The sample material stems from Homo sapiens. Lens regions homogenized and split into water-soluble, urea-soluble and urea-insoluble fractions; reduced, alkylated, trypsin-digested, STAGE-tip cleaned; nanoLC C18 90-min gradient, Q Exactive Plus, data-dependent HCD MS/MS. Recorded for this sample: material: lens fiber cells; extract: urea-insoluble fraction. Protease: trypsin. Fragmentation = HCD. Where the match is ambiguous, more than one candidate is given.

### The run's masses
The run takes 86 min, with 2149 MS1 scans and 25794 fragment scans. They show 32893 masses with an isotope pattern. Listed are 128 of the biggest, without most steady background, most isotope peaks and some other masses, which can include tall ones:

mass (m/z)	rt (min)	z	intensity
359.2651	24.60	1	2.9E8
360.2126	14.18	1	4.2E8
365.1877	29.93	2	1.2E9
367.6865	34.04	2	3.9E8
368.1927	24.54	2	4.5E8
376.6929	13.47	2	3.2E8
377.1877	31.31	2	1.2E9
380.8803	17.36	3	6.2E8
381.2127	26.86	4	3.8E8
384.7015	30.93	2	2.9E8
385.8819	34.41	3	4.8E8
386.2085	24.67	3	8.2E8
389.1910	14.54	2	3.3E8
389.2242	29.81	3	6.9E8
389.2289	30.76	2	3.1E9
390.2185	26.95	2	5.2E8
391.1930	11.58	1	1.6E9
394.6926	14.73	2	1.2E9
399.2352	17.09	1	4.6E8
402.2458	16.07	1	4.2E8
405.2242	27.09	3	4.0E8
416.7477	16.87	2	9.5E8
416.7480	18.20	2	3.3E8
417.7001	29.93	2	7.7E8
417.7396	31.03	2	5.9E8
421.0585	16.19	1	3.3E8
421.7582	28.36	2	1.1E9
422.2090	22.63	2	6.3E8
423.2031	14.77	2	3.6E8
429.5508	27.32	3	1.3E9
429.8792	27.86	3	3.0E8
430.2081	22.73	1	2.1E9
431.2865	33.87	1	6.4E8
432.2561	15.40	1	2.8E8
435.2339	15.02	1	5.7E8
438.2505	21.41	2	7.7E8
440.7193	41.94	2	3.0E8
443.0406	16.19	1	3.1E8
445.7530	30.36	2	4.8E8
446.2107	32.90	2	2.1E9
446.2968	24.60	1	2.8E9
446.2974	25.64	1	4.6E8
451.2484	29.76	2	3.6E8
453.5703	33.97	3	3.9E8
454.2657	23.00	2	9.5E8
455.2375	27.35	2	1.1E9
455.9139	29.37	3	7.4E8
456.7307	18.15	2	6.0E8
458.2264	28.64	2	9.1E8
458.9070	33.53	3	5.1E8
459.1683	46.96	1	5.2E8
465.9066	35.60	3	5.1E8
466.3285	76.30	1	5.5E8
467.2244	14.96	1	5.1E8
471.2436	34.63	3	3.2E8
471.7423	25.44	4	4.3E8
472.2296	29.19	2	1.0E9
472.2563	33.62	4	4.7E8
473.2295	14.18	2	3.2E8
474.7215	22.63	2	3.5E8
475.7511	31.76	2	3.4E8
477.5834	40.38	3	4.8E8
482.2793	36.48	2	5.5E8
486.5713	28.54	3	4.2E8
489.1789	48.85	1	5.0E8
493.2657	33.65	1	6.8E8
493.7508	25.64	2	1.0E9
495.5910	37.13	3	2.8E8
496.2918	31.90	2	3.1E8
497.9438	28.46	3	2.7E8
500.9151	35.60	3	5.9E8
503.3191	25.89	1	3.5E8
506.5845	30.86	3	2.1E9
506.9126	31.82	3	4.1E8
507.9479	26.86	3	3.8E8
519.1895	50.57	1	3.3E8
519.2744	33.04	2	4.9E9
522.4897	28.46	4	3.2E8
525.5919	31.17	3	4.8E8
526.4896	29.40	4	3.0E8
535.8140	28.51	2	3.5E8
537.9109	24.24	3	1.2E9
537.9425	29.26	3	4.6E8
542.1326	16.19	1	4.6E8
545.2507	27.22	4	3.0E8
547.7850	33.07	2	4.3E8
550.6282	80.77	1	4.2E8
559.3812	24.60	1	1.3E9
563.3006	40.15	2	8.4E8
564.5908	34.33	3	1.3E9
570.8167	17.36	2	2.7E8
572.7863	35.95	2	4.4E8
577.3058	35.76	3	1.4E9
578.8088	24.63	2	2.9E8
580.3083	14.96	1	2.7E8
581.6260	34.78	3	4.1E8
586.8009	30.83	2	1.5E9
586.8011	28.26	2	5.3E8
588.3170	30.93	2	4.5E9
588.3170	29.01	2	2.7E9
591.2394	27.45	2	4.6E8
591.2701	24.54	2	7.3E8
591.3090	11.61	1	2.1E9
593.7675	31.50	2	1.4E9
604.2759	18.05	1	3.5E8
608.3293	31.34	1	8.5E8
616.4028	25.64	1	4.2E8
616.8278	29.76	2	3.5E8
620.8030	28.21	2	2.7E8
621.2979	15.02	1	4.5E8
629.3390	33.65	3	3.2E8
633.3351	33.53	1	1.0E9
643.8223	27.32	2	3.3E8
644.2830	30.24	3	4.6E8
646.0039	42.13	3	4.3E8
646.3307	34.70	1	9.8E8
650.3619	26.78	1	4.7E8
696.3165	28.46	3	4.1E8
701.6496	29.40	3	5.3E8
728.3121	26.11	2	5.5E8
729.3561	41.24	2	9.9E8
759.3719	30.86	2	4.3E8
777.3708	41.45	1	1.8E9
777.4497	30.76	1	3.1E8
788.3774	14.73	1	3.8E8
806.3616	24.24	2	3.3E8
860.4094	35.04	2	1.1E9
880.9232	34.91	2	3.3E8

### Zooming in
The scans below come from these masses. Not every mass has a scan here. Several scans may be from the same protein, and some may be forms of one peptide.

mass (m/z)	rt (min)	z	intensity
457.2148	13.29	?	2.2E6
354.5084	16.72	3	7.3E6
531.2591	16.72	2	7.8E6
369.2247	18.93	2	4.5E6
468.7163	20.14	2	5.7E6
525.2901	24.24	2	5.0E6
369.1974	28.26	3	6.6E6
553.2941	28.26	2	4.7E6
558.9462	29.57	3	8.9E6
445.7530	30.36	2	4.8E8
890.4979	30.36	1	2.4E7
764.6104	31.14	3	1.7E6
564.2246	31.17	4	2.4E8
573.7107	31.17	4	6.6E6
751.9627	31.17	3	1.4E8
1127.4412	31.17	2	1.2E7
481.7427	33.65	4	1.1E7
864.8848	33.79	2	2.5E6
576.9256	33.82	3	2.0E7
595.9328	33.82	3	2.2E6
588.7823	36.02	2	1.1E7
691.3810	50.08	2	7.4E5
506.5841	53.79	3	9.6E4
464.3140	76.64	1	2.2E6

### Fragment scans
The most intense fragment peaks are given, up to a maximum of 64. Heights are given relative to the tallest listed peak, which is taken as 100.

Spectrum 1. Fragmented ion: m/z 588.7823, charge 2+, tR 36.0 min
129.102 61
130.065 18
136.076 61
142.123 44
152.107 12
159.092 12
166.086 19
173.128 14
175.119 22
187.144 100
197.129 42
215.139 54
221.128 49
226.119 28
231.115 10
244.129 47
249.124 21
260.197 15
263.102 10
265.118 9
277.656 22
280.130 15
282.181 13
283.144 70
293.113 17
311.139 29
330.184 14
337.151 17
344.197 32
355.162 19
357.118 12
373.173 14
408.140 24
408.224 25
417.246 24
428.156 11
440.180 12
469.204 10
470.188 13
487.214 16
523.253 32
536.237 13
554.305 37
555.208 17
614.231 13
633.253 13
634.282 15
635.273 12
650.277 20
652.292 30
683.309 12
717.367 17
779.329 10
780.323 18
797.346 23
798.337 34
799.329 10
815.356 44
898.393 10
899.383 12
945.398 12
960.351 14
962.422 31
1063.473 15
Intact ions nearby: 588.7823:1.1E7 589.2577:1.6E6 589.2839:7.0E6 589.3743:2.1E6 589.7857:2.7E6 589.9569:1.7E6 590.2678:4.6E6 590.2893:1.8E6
Proposed sequence: ITFYEDKNF
Assignment confidence: 0.99
Protein: Gamma-crystallin S (CRYGS, P22914)
Annotated peaks: 136.076 [Y immonium], 166.086 [y1+], 187.144 [a2+], 197.129 [b2-H2O+], 215.139 [b2+], 263.102 [y2-NH3+], 280.130 [y2+], 344.197 [b3-H2O+], 355.162 [int EDK-H2O], 373.173 [int EDK], 408.140 [int YED], 408.224 [y3+], 440.180 [int FYE], 487.214 [int EDKN], 523.253 [y4+], 536.237 [int YEDK], 555.208 [int FYED], 634.282 [y5-H2O+], 635.273 [y5-NH3+], 652.292 [y5+], 797.346 [y6-H2O+], 798.337 [y6-NH3+], 815.356 [y6+], 945.398 [y7-NH3+], 962.422 [y7+], 1063.473 [y8+]

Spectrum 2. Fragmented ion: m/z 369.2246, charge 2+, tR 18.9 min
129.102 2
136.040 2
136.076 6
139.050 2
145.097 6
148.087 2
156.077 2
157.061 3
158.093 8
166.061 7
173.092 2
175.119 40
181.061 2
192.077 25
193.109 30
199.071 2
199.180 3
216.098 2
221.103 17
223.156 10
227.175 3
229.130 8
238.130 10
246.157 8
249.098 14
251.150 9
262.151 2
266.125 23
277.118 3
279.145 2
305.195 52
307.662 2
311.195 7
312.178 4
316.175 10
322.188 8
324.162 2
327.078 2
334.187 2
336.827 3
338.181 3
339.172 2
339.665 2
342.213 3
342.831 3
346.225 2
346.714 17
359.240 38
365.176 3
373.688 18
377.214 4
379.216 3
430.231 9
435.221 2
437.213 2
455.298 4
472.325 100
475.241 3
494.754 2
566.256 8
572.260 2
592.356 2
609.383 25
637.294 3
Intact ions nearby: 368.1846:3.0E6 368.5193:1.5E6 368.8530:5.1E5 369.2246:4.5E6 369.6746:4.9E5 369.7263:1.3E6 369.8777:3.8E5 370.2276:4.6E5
Proposed sequence: GAHLALR
Assignment confidence: 0.60
Annotated peaks: 158.093 [y1-NH3+], 175.119 [y1+], 223.156 [int HL-CO], 238.130 [a3+], 251.150 [int HL], 266.125 [b3+], 305.195 [y5++], 322.188 [int AHL], 342.213 [y3-NH3+], 359.240 [y3+], 455.298 [y4-NH3+], 472.325 [y4+], 592.356 [y5-NH3+], 609.383 [y5+]

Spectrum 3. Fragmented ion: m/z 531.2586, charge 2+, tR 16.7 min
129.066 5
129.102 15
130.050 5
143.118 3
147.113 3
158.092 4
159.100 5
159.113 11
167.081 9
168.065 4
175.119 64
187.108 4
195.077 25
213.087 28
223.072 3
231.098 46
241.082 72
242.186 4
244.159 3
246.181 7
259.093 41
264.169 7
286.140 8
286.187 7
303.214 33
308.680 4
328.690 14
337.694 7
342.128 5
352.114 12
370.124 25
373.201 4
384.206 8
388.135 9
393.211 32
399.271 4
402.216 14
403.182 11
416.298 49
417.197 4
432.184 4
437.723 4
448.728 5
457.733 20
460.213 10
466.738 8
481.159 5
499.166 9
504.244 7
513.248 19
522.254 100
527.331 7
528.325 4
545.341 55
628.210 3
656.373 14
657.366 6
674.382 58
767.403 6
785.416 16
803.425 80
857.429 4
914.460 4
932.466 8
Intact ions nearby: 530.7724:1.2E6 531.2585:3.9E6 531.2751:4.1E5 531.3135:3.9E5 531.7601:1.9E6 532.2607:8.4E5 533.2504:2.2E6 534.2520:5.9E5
Proposed sequence: EEEEELKR
Assignment confidence: 0.99
Protein: Bargin (BARGIN, Q6ZT62) (or a close relative)
Annotated peaks: 158.092 [y1-NH3+], 175.119 [y1+], 231.098 [a2+], 241.082 [b2-H2O+], 242.186 [int LK], 259.093 [b2+], 264.169 [y4-H2O++], 286.187 [y2-NH3+], 303.214 [y2+], 328.690 [y5-H2O++], 337.694 [y5++], 370.124 [b3-H2O+], 388.135 [b3+], 393.211 [y6-H2O++], 399.271 [y3-NH3+], 402.216 [y6++], 416.298 [y3+], 457.733 [y7-H2O++], 466.738 [y7++], 499.166 [b4-H2O+], 522.254 [precursor-H2O++], 527.331 [y4-H2O+], 545.341 [y4+], 628.210 [b5-H2O+], 656.373 [y5-H2O+], 674.382 [y5+], 785.416 [y6-H2O+], 803.425 [y6+], 914.460 [y7-H2O+], 932.466 [y7+]

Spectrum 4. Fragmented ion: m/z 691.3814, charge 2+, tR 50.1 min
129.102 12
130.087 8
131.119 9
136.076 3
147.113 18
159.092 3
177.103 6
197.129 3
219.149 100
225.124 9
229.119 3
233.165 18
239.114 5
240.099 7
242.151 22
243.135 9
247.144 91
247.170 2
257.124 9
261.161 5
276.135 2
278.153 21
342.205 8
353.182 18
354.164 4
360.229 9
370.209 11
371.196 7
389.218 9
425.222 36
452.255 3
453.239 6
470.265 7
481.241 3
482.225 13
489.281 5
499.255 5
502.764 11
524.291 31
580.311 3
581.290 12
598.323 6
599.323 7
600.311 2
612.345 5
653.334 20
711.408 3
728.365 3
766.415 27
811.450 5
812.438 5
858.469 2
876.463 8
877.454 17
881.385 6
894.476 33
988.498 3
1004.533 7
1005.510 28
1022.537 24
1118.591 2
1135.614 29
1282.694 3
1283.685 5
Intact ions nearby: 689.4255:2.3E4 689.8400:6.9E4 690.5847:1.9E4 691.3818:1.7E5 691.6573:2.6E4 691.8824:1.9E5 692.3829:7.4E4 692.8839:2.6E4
Proposed sequence: VFLQQLEVFMK
Assignment confidence: 0.99
Protein: Betaine--homocysteine S-methyltransferase 1 (BHMT, Q93088)
Annotated peaks: 129.102 [y1-H2O+], 130.087 [y1-NH3+], 147.113 [y1+], 219.149 [a2+], 225.124 [int LE-H2O], 229.119 [int EV], 233.165 [int FL-CO], 242.151 [int LQ], 243.135 [int LE], 247.144 [b2+], 257.124 [int QQ], 261.161 [int FL], 278.153 [y2+], 342.205 [int LEV], 353.182 [int QLE-H2O], 360.229 [b3+], 370.209 [int LQQ], 371.196 [int QLE], 389.218 [int FLQ], 425.222 [y3+], 470.265 [int QLEV], 499.255 [int QQLE], 502.764 [y8-H2O++], 524.291 [y4+], 599.323 [b5-NH3+], 653.334 [y5+], 766.415 [y6+], 858.469 [b7+], 876.463 [y7-H2O+], 877.454 [y7-NH3+], 894.476 [y7+], 1004.533 [y8-H2O+], 1005.510 [y8-NH3+], 1022.537 [y8+], 1118.591 [y9-NH3+], 1135.614 [y9+], 1282.694 [y10+]

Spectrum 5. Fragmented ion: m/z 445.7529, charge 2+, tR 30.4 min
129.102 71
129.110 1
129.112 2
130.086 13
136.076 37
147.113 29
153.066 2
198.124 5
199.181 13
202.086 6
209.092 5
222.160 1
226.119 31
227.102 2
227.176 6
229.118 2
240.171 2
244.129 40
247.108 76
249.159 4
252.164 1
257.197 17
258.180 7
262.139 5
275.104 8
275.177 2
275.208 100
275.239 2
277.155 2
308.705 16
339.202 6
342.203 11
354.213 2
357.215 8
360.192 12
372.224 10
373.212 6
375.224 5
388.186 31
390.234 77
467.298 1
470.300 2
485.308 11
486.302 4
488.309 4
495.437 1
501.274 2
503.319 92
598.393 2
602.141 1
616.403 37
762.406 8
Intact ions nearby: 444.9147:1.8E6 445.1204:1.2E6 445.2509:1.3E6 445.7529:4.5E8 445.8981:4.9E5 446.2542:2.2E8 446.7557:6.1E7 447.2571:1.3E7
Proposed sequence: (-17.03)-QYLLDKK
Assignment confidence: 0.99
Protein: Gamma-crystallin S (CRYGS, P22914)
Annotated peaks: 129.102 [y1-H2O+], 130.086 [y1-NH3+], 136.076 [Y immonium], 147.113 [y1+], 199.181 [int LL-CO], 227.176 [int LL], 229.118 [int LD], 244.129 [int DK], 247.108 [a2+], 249.159 [int YL-CO], 252.164 [y4++], 257.197 [y2-H2O+], 258.180 [y2-NH3+], 275.104 [b2+], 275.208 [y2+], 277.155 [int YL], 308.705 [y5++], 342.203 [int LLD], 357.215 [int LDK], 360.192 [a3+], 372.224 [y3-H2O+], 373.212 [y3-NH3+], 388.186 [b3+], 390.234 [y3+], 470.300 [int LLDK], 485.308 [y4-H2O+], 501.274 [b4+], 503.319 [y4+], 598.393 [y5-H2O+], 616.403 [y5+]

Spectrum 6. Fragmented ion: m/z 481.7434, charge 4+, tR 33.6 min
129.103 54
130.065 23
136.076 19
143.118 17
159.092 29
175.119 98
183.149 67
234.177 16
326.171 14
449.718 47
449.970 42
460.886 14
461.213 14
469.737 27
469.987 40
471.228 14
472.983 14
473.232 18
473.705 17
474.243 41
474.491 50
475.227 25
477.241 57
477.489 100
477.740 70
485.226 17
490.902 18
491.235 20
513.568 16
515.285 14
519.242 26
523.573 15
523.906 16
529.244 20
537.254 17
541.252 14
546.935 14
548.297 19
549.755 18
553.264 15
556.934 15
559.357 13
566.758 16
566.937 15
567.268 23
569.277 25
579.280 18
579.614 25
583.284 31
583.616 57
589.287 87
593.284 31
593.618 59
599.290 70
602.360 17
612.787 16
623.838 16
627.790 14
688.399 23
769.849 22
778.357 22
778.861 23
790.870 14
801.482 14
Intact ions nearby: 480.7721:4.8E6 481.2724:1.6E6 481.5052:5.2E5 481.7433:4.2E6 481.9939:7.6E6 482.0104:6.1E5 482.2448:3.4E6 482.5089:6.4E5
Proposed sequence: unassigned

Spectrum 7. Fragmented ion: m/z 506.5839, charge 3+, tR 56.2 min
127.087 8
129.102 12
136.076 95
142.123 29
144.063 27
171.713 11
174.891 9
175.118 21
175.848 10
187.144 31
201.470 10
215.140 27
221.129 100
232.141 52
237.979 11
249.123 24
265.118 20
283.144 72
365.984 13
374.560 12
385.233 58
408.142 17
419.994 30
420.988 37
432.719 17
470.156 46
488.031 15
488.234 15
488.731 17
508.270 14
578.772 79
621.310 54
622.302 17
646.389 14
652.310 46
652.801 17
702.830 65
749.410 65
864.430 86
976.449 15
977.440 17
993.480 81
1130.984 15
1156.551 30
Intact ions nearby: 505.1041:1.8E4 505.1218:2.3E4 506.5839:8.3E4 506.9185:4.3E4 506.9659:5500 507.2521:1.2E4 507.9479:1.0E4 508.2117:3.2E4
Relative to scan 1, the neutral mass is about 341.18 Da heavier. Recurring here: that scan's b2+. Moved by the same mass: that scan's y2+ to 621.310 (y5+ here), y3+ to 749.410 (y6+ here), y4+ to 864.430 (y7+ here), y5+ to 993.480 (y8+ here), y6+ to 1156.551 (y9+ here).
Proposed sequence: ITFYEDKNFQGR
Assignment confidence: 0.99
Protein: Gamma-crystallin S (CRYGS, P22914)
Annotated peaks: 136.076 [Y immonium], 175.118 [y1+], 187.144 [a2+], 215.140 [b2+], 221.129 [int TF-CO], 232.141 [y2+], 249.123 [int TF], 408.142 [int YED], 432.719 [y7++], 488.234 [y8-H2O++], 488.731 [y8-NH3++], 578.772 [y9++], 621.310 [y5+], 652.310 [y10++], 702.830 [y11++], 749.410 [y6+], 864.430 [y7+], 976.449 [y8-NH3+], 993.480 [y8+], 1156.551 [y9+]

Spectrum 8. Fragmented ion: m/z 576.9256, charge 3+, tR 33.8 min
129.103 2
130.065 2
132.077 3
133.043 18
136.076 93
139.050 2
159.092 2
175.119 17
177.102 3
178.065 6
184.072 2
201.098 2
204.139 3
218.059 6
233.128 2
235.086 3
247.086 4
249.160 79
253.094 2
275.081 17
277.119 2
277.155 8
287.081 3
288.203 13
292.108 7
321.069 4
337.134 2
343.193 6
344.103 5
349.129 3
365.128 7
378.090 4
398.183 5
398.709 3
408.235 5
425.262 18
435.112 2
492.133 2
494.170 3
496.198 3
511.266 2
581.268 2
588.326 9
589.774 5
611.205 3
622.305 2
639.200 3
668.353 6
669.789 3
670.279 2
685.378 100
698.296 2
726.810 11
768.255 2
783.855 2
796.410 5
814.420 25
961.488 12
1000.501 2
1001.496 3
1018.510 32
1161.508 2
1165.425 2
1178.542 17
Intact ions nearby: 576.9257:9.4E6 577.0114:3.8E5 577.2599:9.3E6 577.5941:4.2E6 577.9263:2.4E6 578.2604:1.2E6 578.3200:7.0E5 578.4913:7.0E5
Proposed sequence: YIGGC(+57.02)C(+57.02)GFEPYHIR
Assignment confidence: 0.99
Protein: Betaine--homocysteine S-methyltransferase 1 (BHMT, Q93088) (or a close relative)
Annotated peaks: 133.043 [C(cam) immonium], 136.076 [Y immonium], 175.119 [y1+], 218.059 [int GC(+57.02)], 249.160 [a2+], 275.081 [int GGC(+57.02)], 277.119 [int FE], 277.155 [b2+], 288.203 [y2+], 321.069 [int C(+57.02)C(+57.02)], 343.193 [y5++], 365.128 [int C(+57.02)GF], 378.090 [int GC(+57.02)C(+57.02)], 398.183 [int PYH], 398.709 [y6-H2O++], 408.235 [y3-NH3+], 425.262 [y3+], 435.112 [int GGC(+57.02)C(+57.02)], 494.170 [int C(+57.02)GFE], 511.266 [int PYHI], 588.326 [y4+], 589.774 [y9++], 668.353 [y5-NH3+], 669.789 [y10++], 685.378 [y5+], 698.296 [y11++], 726.810 [y12++], 796.410 [y6-H2O+], 814.420 [y6+], 961.488 [y7+], 1000.501 [y8-H2O+], 1018.510 [y8+], 1161.508 [y9-NH3+], 1178.542 [y9+]

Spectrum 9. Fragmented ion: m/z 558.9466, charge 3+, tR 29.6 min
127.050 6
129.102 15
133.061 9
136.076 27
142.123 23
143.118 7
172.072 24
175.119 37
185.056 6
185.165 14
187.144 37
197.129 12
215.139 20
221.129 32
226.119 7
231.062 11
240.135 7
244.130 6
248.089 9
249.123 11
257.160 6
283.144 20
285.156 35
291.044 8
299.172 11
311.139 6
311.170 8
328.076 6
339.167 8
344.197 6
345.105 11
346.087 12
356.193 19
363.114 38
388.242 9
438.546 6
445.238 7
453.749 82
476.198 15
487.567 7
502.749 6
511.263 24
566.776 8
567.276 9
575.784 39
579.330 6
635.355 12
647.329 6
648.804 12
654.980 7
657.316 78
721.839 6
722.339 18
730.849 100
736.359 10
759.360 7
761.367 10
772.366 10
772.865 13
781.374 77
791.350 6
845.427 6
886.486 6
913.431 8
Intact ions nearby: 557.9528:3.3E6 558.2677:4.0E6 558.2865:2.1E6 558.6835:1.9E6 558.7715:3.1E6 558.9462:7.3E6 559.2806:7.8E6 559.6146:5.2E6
Relative to scan 7, this peptide measures about 157.09 Da heavier. Recurring here: that scan's b2+ and y1+. Moved by the same mass, divided by the ion's charge: that scan's y7++ to 511.263 (y8++ here), y9++ to 657.316 (y10++ here), y10++ to 730.849 (y11++ here), y11++ to 781.374 (y12++ here).
Proposed sequence: ITFYEDKNFQ(+0.98)GRR
Assignment confidence: 0.80
Not ruled out: ITFYEDKN(+0.98)FQGRR (confidence 0.15)
Positional isomers that this scan does not fully resolve.
Protein: Gamma-crystallin S (CRYGS, P22914)
Annotated peaks for the leading candidate: 136.076 [Y immonium], 175.119 [y1+], 187.144 [a2+], 197.129 [b2-H2O+], 215.139 [b2+], 221.129 [int TF-CO], 244.130 [int DK], 249.123 [int TF], 283.144 [int FY-CO], 311.139 [int FY], 344.197 [b3-H2O+], 388.242 [y3+], 438.546 [y10+++], 445.238 [y7-NH3++], 453.749 [y7++], 487.567 [y11+++], 502.749 [y8-NH3++], 511.263 [y8++], 566.776 [y9-H2O++], 567.276 [y9-NH3++], 575.784 [y9++], 647.329 [y5-NH3+], 648.804 [y10-NH3++], 657.316 [y10++], 721.839 [y11-H2O++], 722.339 [y11-NH3++], 730.849 [y11++], 761.367 [y6-NH3+], 772.366 [y12-H2O++], 772.865 [y12-NH3++], 781.374 [y12++]

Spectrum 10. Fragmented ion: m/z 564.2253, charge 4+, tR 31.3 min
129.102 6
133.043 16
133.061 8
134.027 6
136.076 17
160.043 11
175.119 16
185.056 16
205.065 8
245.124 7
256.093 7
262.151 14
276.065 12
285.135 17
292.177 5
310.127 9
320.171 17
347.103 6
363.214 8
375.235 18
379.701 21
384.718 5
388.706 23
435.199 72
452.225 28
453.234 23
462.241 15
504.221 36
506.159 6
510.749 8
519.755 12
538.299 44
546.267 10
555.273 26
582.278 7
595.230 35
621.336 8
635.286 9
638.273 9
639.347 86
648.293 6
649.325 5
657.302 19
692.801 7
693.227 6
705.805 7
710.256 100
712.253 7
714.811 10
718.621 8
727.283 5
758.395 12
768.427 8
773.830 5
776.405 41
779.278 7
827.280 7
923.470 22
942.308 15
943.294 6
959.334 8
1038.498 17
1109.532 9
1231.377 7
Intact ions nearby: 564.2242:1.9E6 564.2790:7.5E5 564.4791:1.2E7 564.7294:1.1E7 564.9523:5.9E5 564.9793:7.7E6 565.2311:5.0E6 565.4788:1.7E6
Proposed sequence: RYDC(+57.02)DC(+57.02)DC(+57.02)ADFHTYLSR
Assignment confidence: 0.99
Protein: Gamma-crystallin S (CRYGS, P22914)
Annotated peaks: 133.043 [C(cam) immonium], 136.076 [Y immonium], 175.119 [y1+], 245.124 [y2-NH3+], 262.151 [y2+], 276.065 [int DC(+57.02)], 285.135 [int FH], 292.177 [a2+], 320.171 [b2+], 347.103 [int DC(+57.02)A], 375.235 [y3+], 379.701 [y6-H2O++], 388.706 [y6++], 435.199 [b3+], 453.234 [y7-H2O++], 462.241 [y7++], 510.749 [y8-H2O++], 519.755 [y8++], 538.299 [y4+], 546.267 [y9-H2O++], 555.273 [y9++], 595.230 [b4+], 621.336 [y5-H2O+], 635.286 [y10++], 639.347 [y5+], 692.801 [y11++], 693.227 [b5-NH3+], 710.256 [b5+], 758.395 [y6-H2O+], 776.405 [y6+], 923.470 [y7+], 1038.498 [y8+], 1109.532 [y9+]

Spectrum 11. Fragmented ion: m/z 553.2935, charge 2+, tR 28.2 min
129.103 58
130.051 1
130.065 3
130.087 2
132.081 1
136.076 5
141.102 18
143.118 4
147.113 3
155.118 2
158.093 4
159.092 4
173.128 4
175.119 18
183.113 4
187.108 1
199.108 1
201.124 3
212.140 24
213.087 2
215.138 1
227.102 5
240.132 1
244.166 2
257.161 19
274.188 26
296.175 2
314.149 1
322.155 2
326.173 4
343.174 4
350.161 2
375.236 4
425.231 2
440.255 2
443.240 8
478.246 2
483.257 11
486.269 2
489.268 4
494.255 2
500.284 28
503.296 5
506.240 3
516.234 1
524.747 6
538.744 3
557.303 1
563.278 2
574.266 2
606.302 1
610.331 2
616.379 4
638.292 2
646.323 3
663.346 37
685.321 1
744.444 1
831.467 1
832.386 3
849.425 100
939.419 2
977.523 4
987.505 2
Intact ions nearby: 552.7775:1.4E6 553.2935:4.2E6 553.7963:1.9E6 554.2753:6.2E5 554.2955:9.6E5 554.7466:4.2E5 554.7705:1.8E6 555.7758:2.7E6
Proposed sequence: (+57.02)-AKWYPEVR
Assignment confidence: 0.85
Protein: Ras-related C3 botulinum toxin substrate 1 (RAC1, P63000) (or a close relative)
Annotated peaks: 136.076 [Y immonium], 158.093 [y1-NH3+], 159.092 [W immonium], 175.119 [y1+], 199.108 [int PE-CO], 227.102 [int PE], 240.132 [b2-NH3+], 257.161 [b2+], 274.188 [y2+], 326.173 [int PEV], 343.174 [b5-H2O++], 425.231 [b3-H2O+], 443.240 [b3+], 478.246 [int KWY], 483.257 [y4-NH3+], 489.268 [y7++], 500.284 [y4+], 606.302 [b4+], 646.323 [y5-NH3+], 663.346 [y5+], 849.425 [y6+], 977.523 [y7+]

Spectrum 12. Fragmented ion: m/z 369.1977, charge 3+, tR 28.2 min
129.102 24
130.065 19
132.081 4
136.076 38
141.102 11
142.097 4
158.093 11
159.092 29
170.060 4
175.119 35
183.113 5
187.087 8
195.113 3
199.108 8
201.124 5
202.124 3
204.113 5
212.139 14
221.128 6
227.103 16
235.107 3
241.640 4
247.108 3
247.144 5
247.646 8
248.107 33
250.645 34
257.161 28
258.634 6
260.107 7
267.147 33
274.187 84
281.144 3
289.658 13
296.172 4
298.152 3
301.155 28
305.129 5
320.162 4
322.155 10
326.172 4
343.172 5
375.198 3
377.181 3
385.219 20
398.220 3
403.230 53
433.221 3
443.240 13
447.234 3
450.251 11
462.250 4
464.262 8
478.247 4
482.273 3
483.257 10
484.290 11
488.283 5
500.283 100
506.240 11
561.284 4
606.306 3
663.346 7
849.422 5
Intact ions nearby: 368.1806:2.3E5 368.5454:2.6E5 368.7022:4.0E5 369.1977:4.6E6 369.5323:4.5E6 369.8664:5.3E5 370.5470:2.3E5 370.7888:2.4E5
Same neutral mass as scan 11, at another charge and at about the same time. Shared peaks include scan 11's b2+, b3+, b4+, y1+, y2+, y4+, y5+ and y6+.
Proposed sequence: (+57.02)-AKWYPEVR
Assignment confidence: 0.70
Protein: Ras-related C3 botulinum toxin substrate 1 (RAC1, P63000) (or a close relative), if the peptide is right
Annotated peaks: 136.076 [Y immonium], 158.093 [y1-NH3+], 159.092 [W immonium], 175.119 [y1+], 199.108 [int PE-CO], 227.103 [int PE], 241.640 [y4-H2O++], 250.645 [y4++], 257.161 [b2+], 274.187 [y2+], 326.172 [int PEV], 385.219 [y3-H2O+], 403.230 [y3+], 443.240 [b3+], 478.247 [int KWY], 482.273 [y4-H2O+], 483.257 [y4-NH3+], 500.283 [y4+], 606.306 [b4+], 663.346 [y5+], 849.422 [y6+]

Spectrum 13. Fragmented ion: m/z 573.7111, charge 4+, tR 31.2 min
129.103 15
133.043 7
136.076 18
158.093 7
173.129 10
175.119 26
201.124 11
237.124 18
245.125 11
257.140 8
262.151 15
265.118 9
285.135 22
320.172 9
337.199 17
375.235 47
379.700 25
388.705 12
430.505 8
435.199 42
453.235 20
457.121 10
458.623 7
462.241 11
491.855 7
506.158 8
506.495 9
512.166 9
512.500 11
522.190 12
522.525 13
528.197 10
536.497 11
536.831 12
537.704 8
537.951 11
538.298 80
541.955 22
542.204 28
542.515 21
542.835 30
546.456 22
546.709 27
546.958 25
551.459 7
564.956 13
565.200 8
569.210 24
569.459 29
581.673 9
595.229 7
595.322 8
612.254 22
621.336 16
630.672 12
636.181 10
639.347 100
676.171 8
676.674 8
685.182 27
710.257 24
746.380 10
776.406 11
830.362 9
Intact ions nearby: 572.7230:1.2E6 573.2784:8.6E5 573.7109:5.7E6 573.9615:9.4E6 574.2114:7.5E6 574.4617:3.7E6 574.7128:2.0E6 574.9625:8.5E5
Against scan 10, this peptide measures about 37.94 Da heavier. Shared peaks include scan 10's y1+, y2+, y3+, y4+, y5+, y6+, y6++ and y7++.
Proposed sequence: RYDC(+57.02)DC(+57.02)DC(+57.02)ADFHTYLSR with a calcium ion in place of two protons (+37.947 Da) (unlocalised)
Assignment confidence: 0.90
Protein: Gamma-crystallin S (CRYGS, P22914)
Annotated peaks: 133.043 [C(cam) immonium], 136.076 [Y immonium], 158.093 [y1-NH3+], 173.129 [int LS-CO], 175.119 [y1+], 201.124 [int LS], 237.124 [int TY-CO], 245.125 [y2-NH3+], 257.140 [int FH-CO], 262.151 [y2+], 265.118 [int TY], 285.135 [int FH], 320.172 [b2+], 375.235 [y3+], 379.700 [y6-H2O++], 388.705 [y6++], 435.199 [b3+], 453.235 [y7-H2O++], 462.241 [y7++], 528.197 [y12+++], 538.298 [y4+], 569.210 [precursor-H2O++++], 569.459 [precursor-NH3++++], 595.229 [b4+], 621.336 [y5-H2O+], 639.347 [y5+], 676.171 [b10-H2O++], 676.674 [b10-NH3++], 685.182 [b10++], 710.257 [b5+], 776.406 [y6+]

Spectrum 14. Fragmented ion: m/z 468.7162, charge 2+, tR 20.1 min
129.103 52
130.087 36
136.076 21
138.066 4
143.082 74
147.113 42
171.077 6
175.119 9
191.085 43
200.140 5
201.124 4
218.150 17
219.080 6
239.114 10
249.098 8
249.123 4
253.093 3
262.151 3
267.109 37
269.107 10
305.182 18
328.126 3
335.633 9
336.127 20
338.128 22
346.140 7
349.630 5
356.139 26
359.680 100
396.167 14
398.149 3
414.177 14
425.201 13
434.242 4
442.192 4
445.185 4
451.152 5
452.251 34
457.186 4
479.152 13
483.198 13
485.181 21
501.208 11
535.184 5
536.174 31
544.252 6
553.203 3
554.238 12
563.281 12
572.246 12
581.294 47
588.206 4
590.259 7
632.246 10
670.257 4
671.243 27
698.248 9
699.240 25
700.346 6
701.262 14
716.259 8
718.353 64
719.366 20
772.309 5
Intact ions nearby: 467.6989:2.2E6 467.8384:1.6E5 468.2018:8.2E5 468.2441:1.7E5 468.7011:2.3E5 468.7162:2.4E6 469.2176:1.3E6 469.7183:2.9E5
Proposed sequence: SMHEFSAK
Assignment confidence: 0.99
Protein: Phospholipid hydroperoxide glutathione peroxidase GPX4 (GPX4, P36969)
Annotated peaks: 129.103 [y1-H2O+], 130.087 [y1-NH3+], 147.113 [y1+], 191.085 [a2+], 200.140 [y2-H2O+], 201.124 [y2-NH3+], 218.150 [y2+], 219.080 [b2+], 239.114 [int HE-CO], 249.098 [int HE-H2O], 267.109 [int HE], 269.107 [int MH], 305.182 [y3+], 338.128 [b3-H2O+], 356.139 [b3+], 359.680 [y6++], 396.167 [int HEF-H2O], 398.149 [int MHE], 414.177 [int HEF], 425.201 [y7++], 434.242 [y4-H2O+], 452.251 [y4+], 457.186 [a4+], 485.181 [b4+], 501.208 [int HEFS], 563.281 [y5-H2O+], 581.294 [y5+], 632.246 [b5+], 700.346 [y6-H2O+], 718.353 [y6+], 772.309 [b7-H2O+]

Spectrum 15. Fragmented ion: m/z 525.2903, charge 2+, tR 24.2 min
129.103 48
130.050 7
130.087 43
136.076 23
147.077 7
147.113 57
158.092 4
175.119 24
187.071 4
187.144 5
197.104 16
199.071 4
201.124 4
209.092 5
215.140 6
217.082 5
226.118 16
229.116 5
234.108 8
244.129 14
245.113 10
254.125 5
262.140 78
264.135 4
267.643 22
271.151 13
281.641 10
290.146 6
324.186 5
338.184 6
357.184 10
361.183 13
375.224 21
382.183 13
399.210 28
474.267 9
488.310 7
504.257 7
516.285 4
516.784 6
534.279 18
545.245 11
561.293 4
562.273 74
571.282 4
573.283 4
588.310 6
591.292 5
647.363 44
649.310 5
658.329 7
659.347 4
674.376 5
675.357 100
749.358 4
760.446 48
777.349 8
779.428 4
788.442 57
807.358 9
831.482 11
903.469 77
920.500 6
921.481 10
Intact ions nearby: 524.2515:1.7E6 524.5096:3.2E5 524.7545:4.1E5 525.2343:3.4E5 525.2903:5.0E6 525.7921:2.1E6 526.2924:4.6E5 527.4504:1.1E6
Proposed sequence: (+57.02)-GRQYLLDK
Assignment confidence: 0.75
Protein: Gamma-crystallin S (CRYGS, P22914), if the peptide is right
Annotated peaks: 129.103 [y1-H2O+], 130.087 [y1-NH3+], 136.076 [Y immonium], 147.113 [y1+], 244.129 [y2-H2O+], 245.113 [y2-NH3+], 254.125 [b2-NH3+], 262.140 [y2+], 271.151 [b2+], 281.641 [b4++], 338.184 [b5++], 375.224 [y3+], 382.183 [b3-NH3+], 399.210 [b3+], 488.310 [y4+], 516.285 [precursor-H2O++], 534.279 [a4+], 545.245 [b4-NH3+], 562.273 [b4+], 647.363 [a5+], 658.329 [b5-NH3+], 675.357 [b5+], 760.446 [a6+], 779.428 [y6+], 788.442 [b6+], 903.469 [b7+]

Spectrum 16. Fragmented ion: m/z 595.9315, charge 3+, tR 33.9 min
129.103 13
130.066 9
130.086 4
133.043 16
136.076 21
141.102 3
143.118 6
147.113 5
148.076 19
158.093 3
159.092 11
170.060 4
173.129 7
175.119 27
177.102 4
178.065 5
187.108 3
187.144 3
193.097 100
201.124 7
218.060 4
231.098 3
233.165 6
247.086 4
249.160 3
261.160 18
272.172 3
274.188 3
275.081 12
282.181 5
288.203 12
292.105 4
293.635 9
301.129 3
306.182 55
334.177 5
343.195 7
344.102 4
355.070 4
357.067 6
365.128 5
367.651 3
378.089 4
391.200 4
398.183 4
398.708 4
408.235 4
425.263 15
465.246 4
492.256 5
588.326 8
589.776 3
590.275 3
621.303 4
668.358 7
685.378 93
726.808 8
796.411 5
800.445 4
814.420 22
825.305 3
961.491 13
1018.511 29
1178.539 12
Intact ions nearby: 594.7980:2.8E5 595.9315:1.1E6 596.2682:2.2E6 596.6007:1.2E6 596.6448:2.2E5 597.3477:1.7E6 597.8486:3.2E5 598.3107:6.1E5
Relative to scan 8, the neutral mass is about 57.02 Da heavier. Shared peaks include that scan's y5+, y5++, y6+, y7+, y8+, y9+, y9++ and y12++. Shifted by that mass: that scan's b2+ to 334.177.
Proposed sequence: (+57.02)-YIGGC(+57.02)C(+57.02)GFEPYHIR
Assignment confidence: 0.75
Protein: Betaine--homocysteine S-methyltransferase 1 (BHMT, Q93088) (or a close relative), if the peptide is right
Annotated peaks: 133.043 [C(cam) immonium], 136.076 [Y immonium], 158.093 [y1-NH3+], 175.119 [y1+], 193.097 [a1+], 218.060 [int GC(+57.02)], 275.081 [int GGC(+57.02)], 288.203 [y2+], 301.129 [int YH], 306.182 [a2+], 334.177 [b2+], 343.195 [y5++], 365.128 [int C(+57.02)GF], 378.089 [int GC(+57.02)C(+57.02)], 391.200 [b3+], 398.183 [int PYH], 398.708 [y6-H2O++], 408.235 [y3-NH3+], 425.263 [y3+], 588.326 [y4+], 589.776 [y9++], 590.275 [y9++ iso1], 668.358 [y5-NH3+], 685.378 [y5+], 726.808 [y12++], 796.411 [y6-H2O+], 814.420 [y6+], 825.305 [b7+], 961.491 [y7+], 1018.511 [y8+], 1178.539 [y9+]

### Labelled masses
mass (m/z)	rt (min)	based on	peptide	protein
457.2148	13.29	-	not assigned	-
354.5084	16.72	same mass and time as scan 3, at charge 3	EEEEELKR	BARGIN (or a close relative)
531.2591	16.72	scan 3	EEEEELKR	BARGIN (or a close relative)
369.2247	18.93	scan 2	GAHLALR (uncertain)	-
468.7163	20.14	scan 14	SMHEFSAK	GPX4
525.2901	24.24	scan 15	(+57.02)-GRQYLLDK (uncertain)	CRYGS, if the peptide is right
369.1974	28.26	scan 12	(+57.02)-AKWYPEVR (uncertain)	RAC1 (or a close relative), if the peptide is right
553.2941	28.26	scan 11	(+57.02)-AKWYPEVR	RAC1 (or a close relative)
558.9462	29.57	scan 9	ITFYEDKNFQ(+0.98)GRR (site uncertain)	CRYGS
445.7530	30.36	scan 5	(-17.03)-QYLLDKK	CRYGS
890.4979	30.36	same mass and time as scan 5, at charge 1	(-17.03)-QYLLDKK	CRYGS
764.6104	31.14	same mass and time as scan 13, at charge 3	RYDC(+57.02)DC(+57.02)DC(+57.02)ADFHTYLSR and a calcium ion in place of two protons (+37.947 Da), position not fixed by the fragments	CRYGS
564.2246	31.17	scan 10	RYDC(+57.02)DC(+57.02)DC(+57.02)ADFHTYLSR	CRYGS
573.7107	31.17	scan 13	RYDC(+57.02)DC(+57.02)DC(+57.02)ADFHTYLSR + a calcium ion in place of two protons (+37.947 Da) (site open)	CRYGS
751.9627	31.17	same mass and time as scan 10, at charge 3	RYDC(+57.02)DC(+57.02)DC(+57.02)ADFHTYLSR	CRYGS
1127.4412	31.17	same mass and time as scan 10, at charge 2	RYDC(+57.02)DC(+57.02)DC(+57.02)ADFHTYLSR	CRYGS
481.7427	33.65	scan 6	not assigned	-
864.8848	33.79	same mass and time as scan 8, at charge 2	YIGGC(+57.02)C(+57.02)GFEPYHIR	BHMT (or a close relative)
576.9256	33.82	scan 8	YIGGC(+57.02)C(+57.02)GFEPYHIR	BHMT (or a close relative)
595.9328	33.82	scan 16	(+57.02)-YIGGC(+57.02)C(+57.02)GFEPYHIR (uncertain)	BHMT (or a close relative), if the peptide is right
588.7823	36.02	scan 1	ITFYEDKNF	CRYGS
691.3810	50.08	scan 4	VFLQQLEVFMK	BHMT
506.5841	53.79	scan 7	ITFYEDKNFQGR	CRYGS
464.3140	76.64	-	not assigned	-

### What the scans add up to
- Scans 1, 5, 7, 9, 10 and 13: 5 peptides of Gamma-crystallin S (CRYGS, P22914). These scans cover residues 8-36 and 149-155 of its 178 residues. Scan 15 may belong here too.
- Scans 4 and 8: 2 peptides of Betaine--homocysteine S-methyltransferase 1 (BHMT, Q93088). These scans cover residues 140-150 and 295-308 of its 406 residues. 1 of the peptides could also come from a close relative. Scan 16 may belong here too.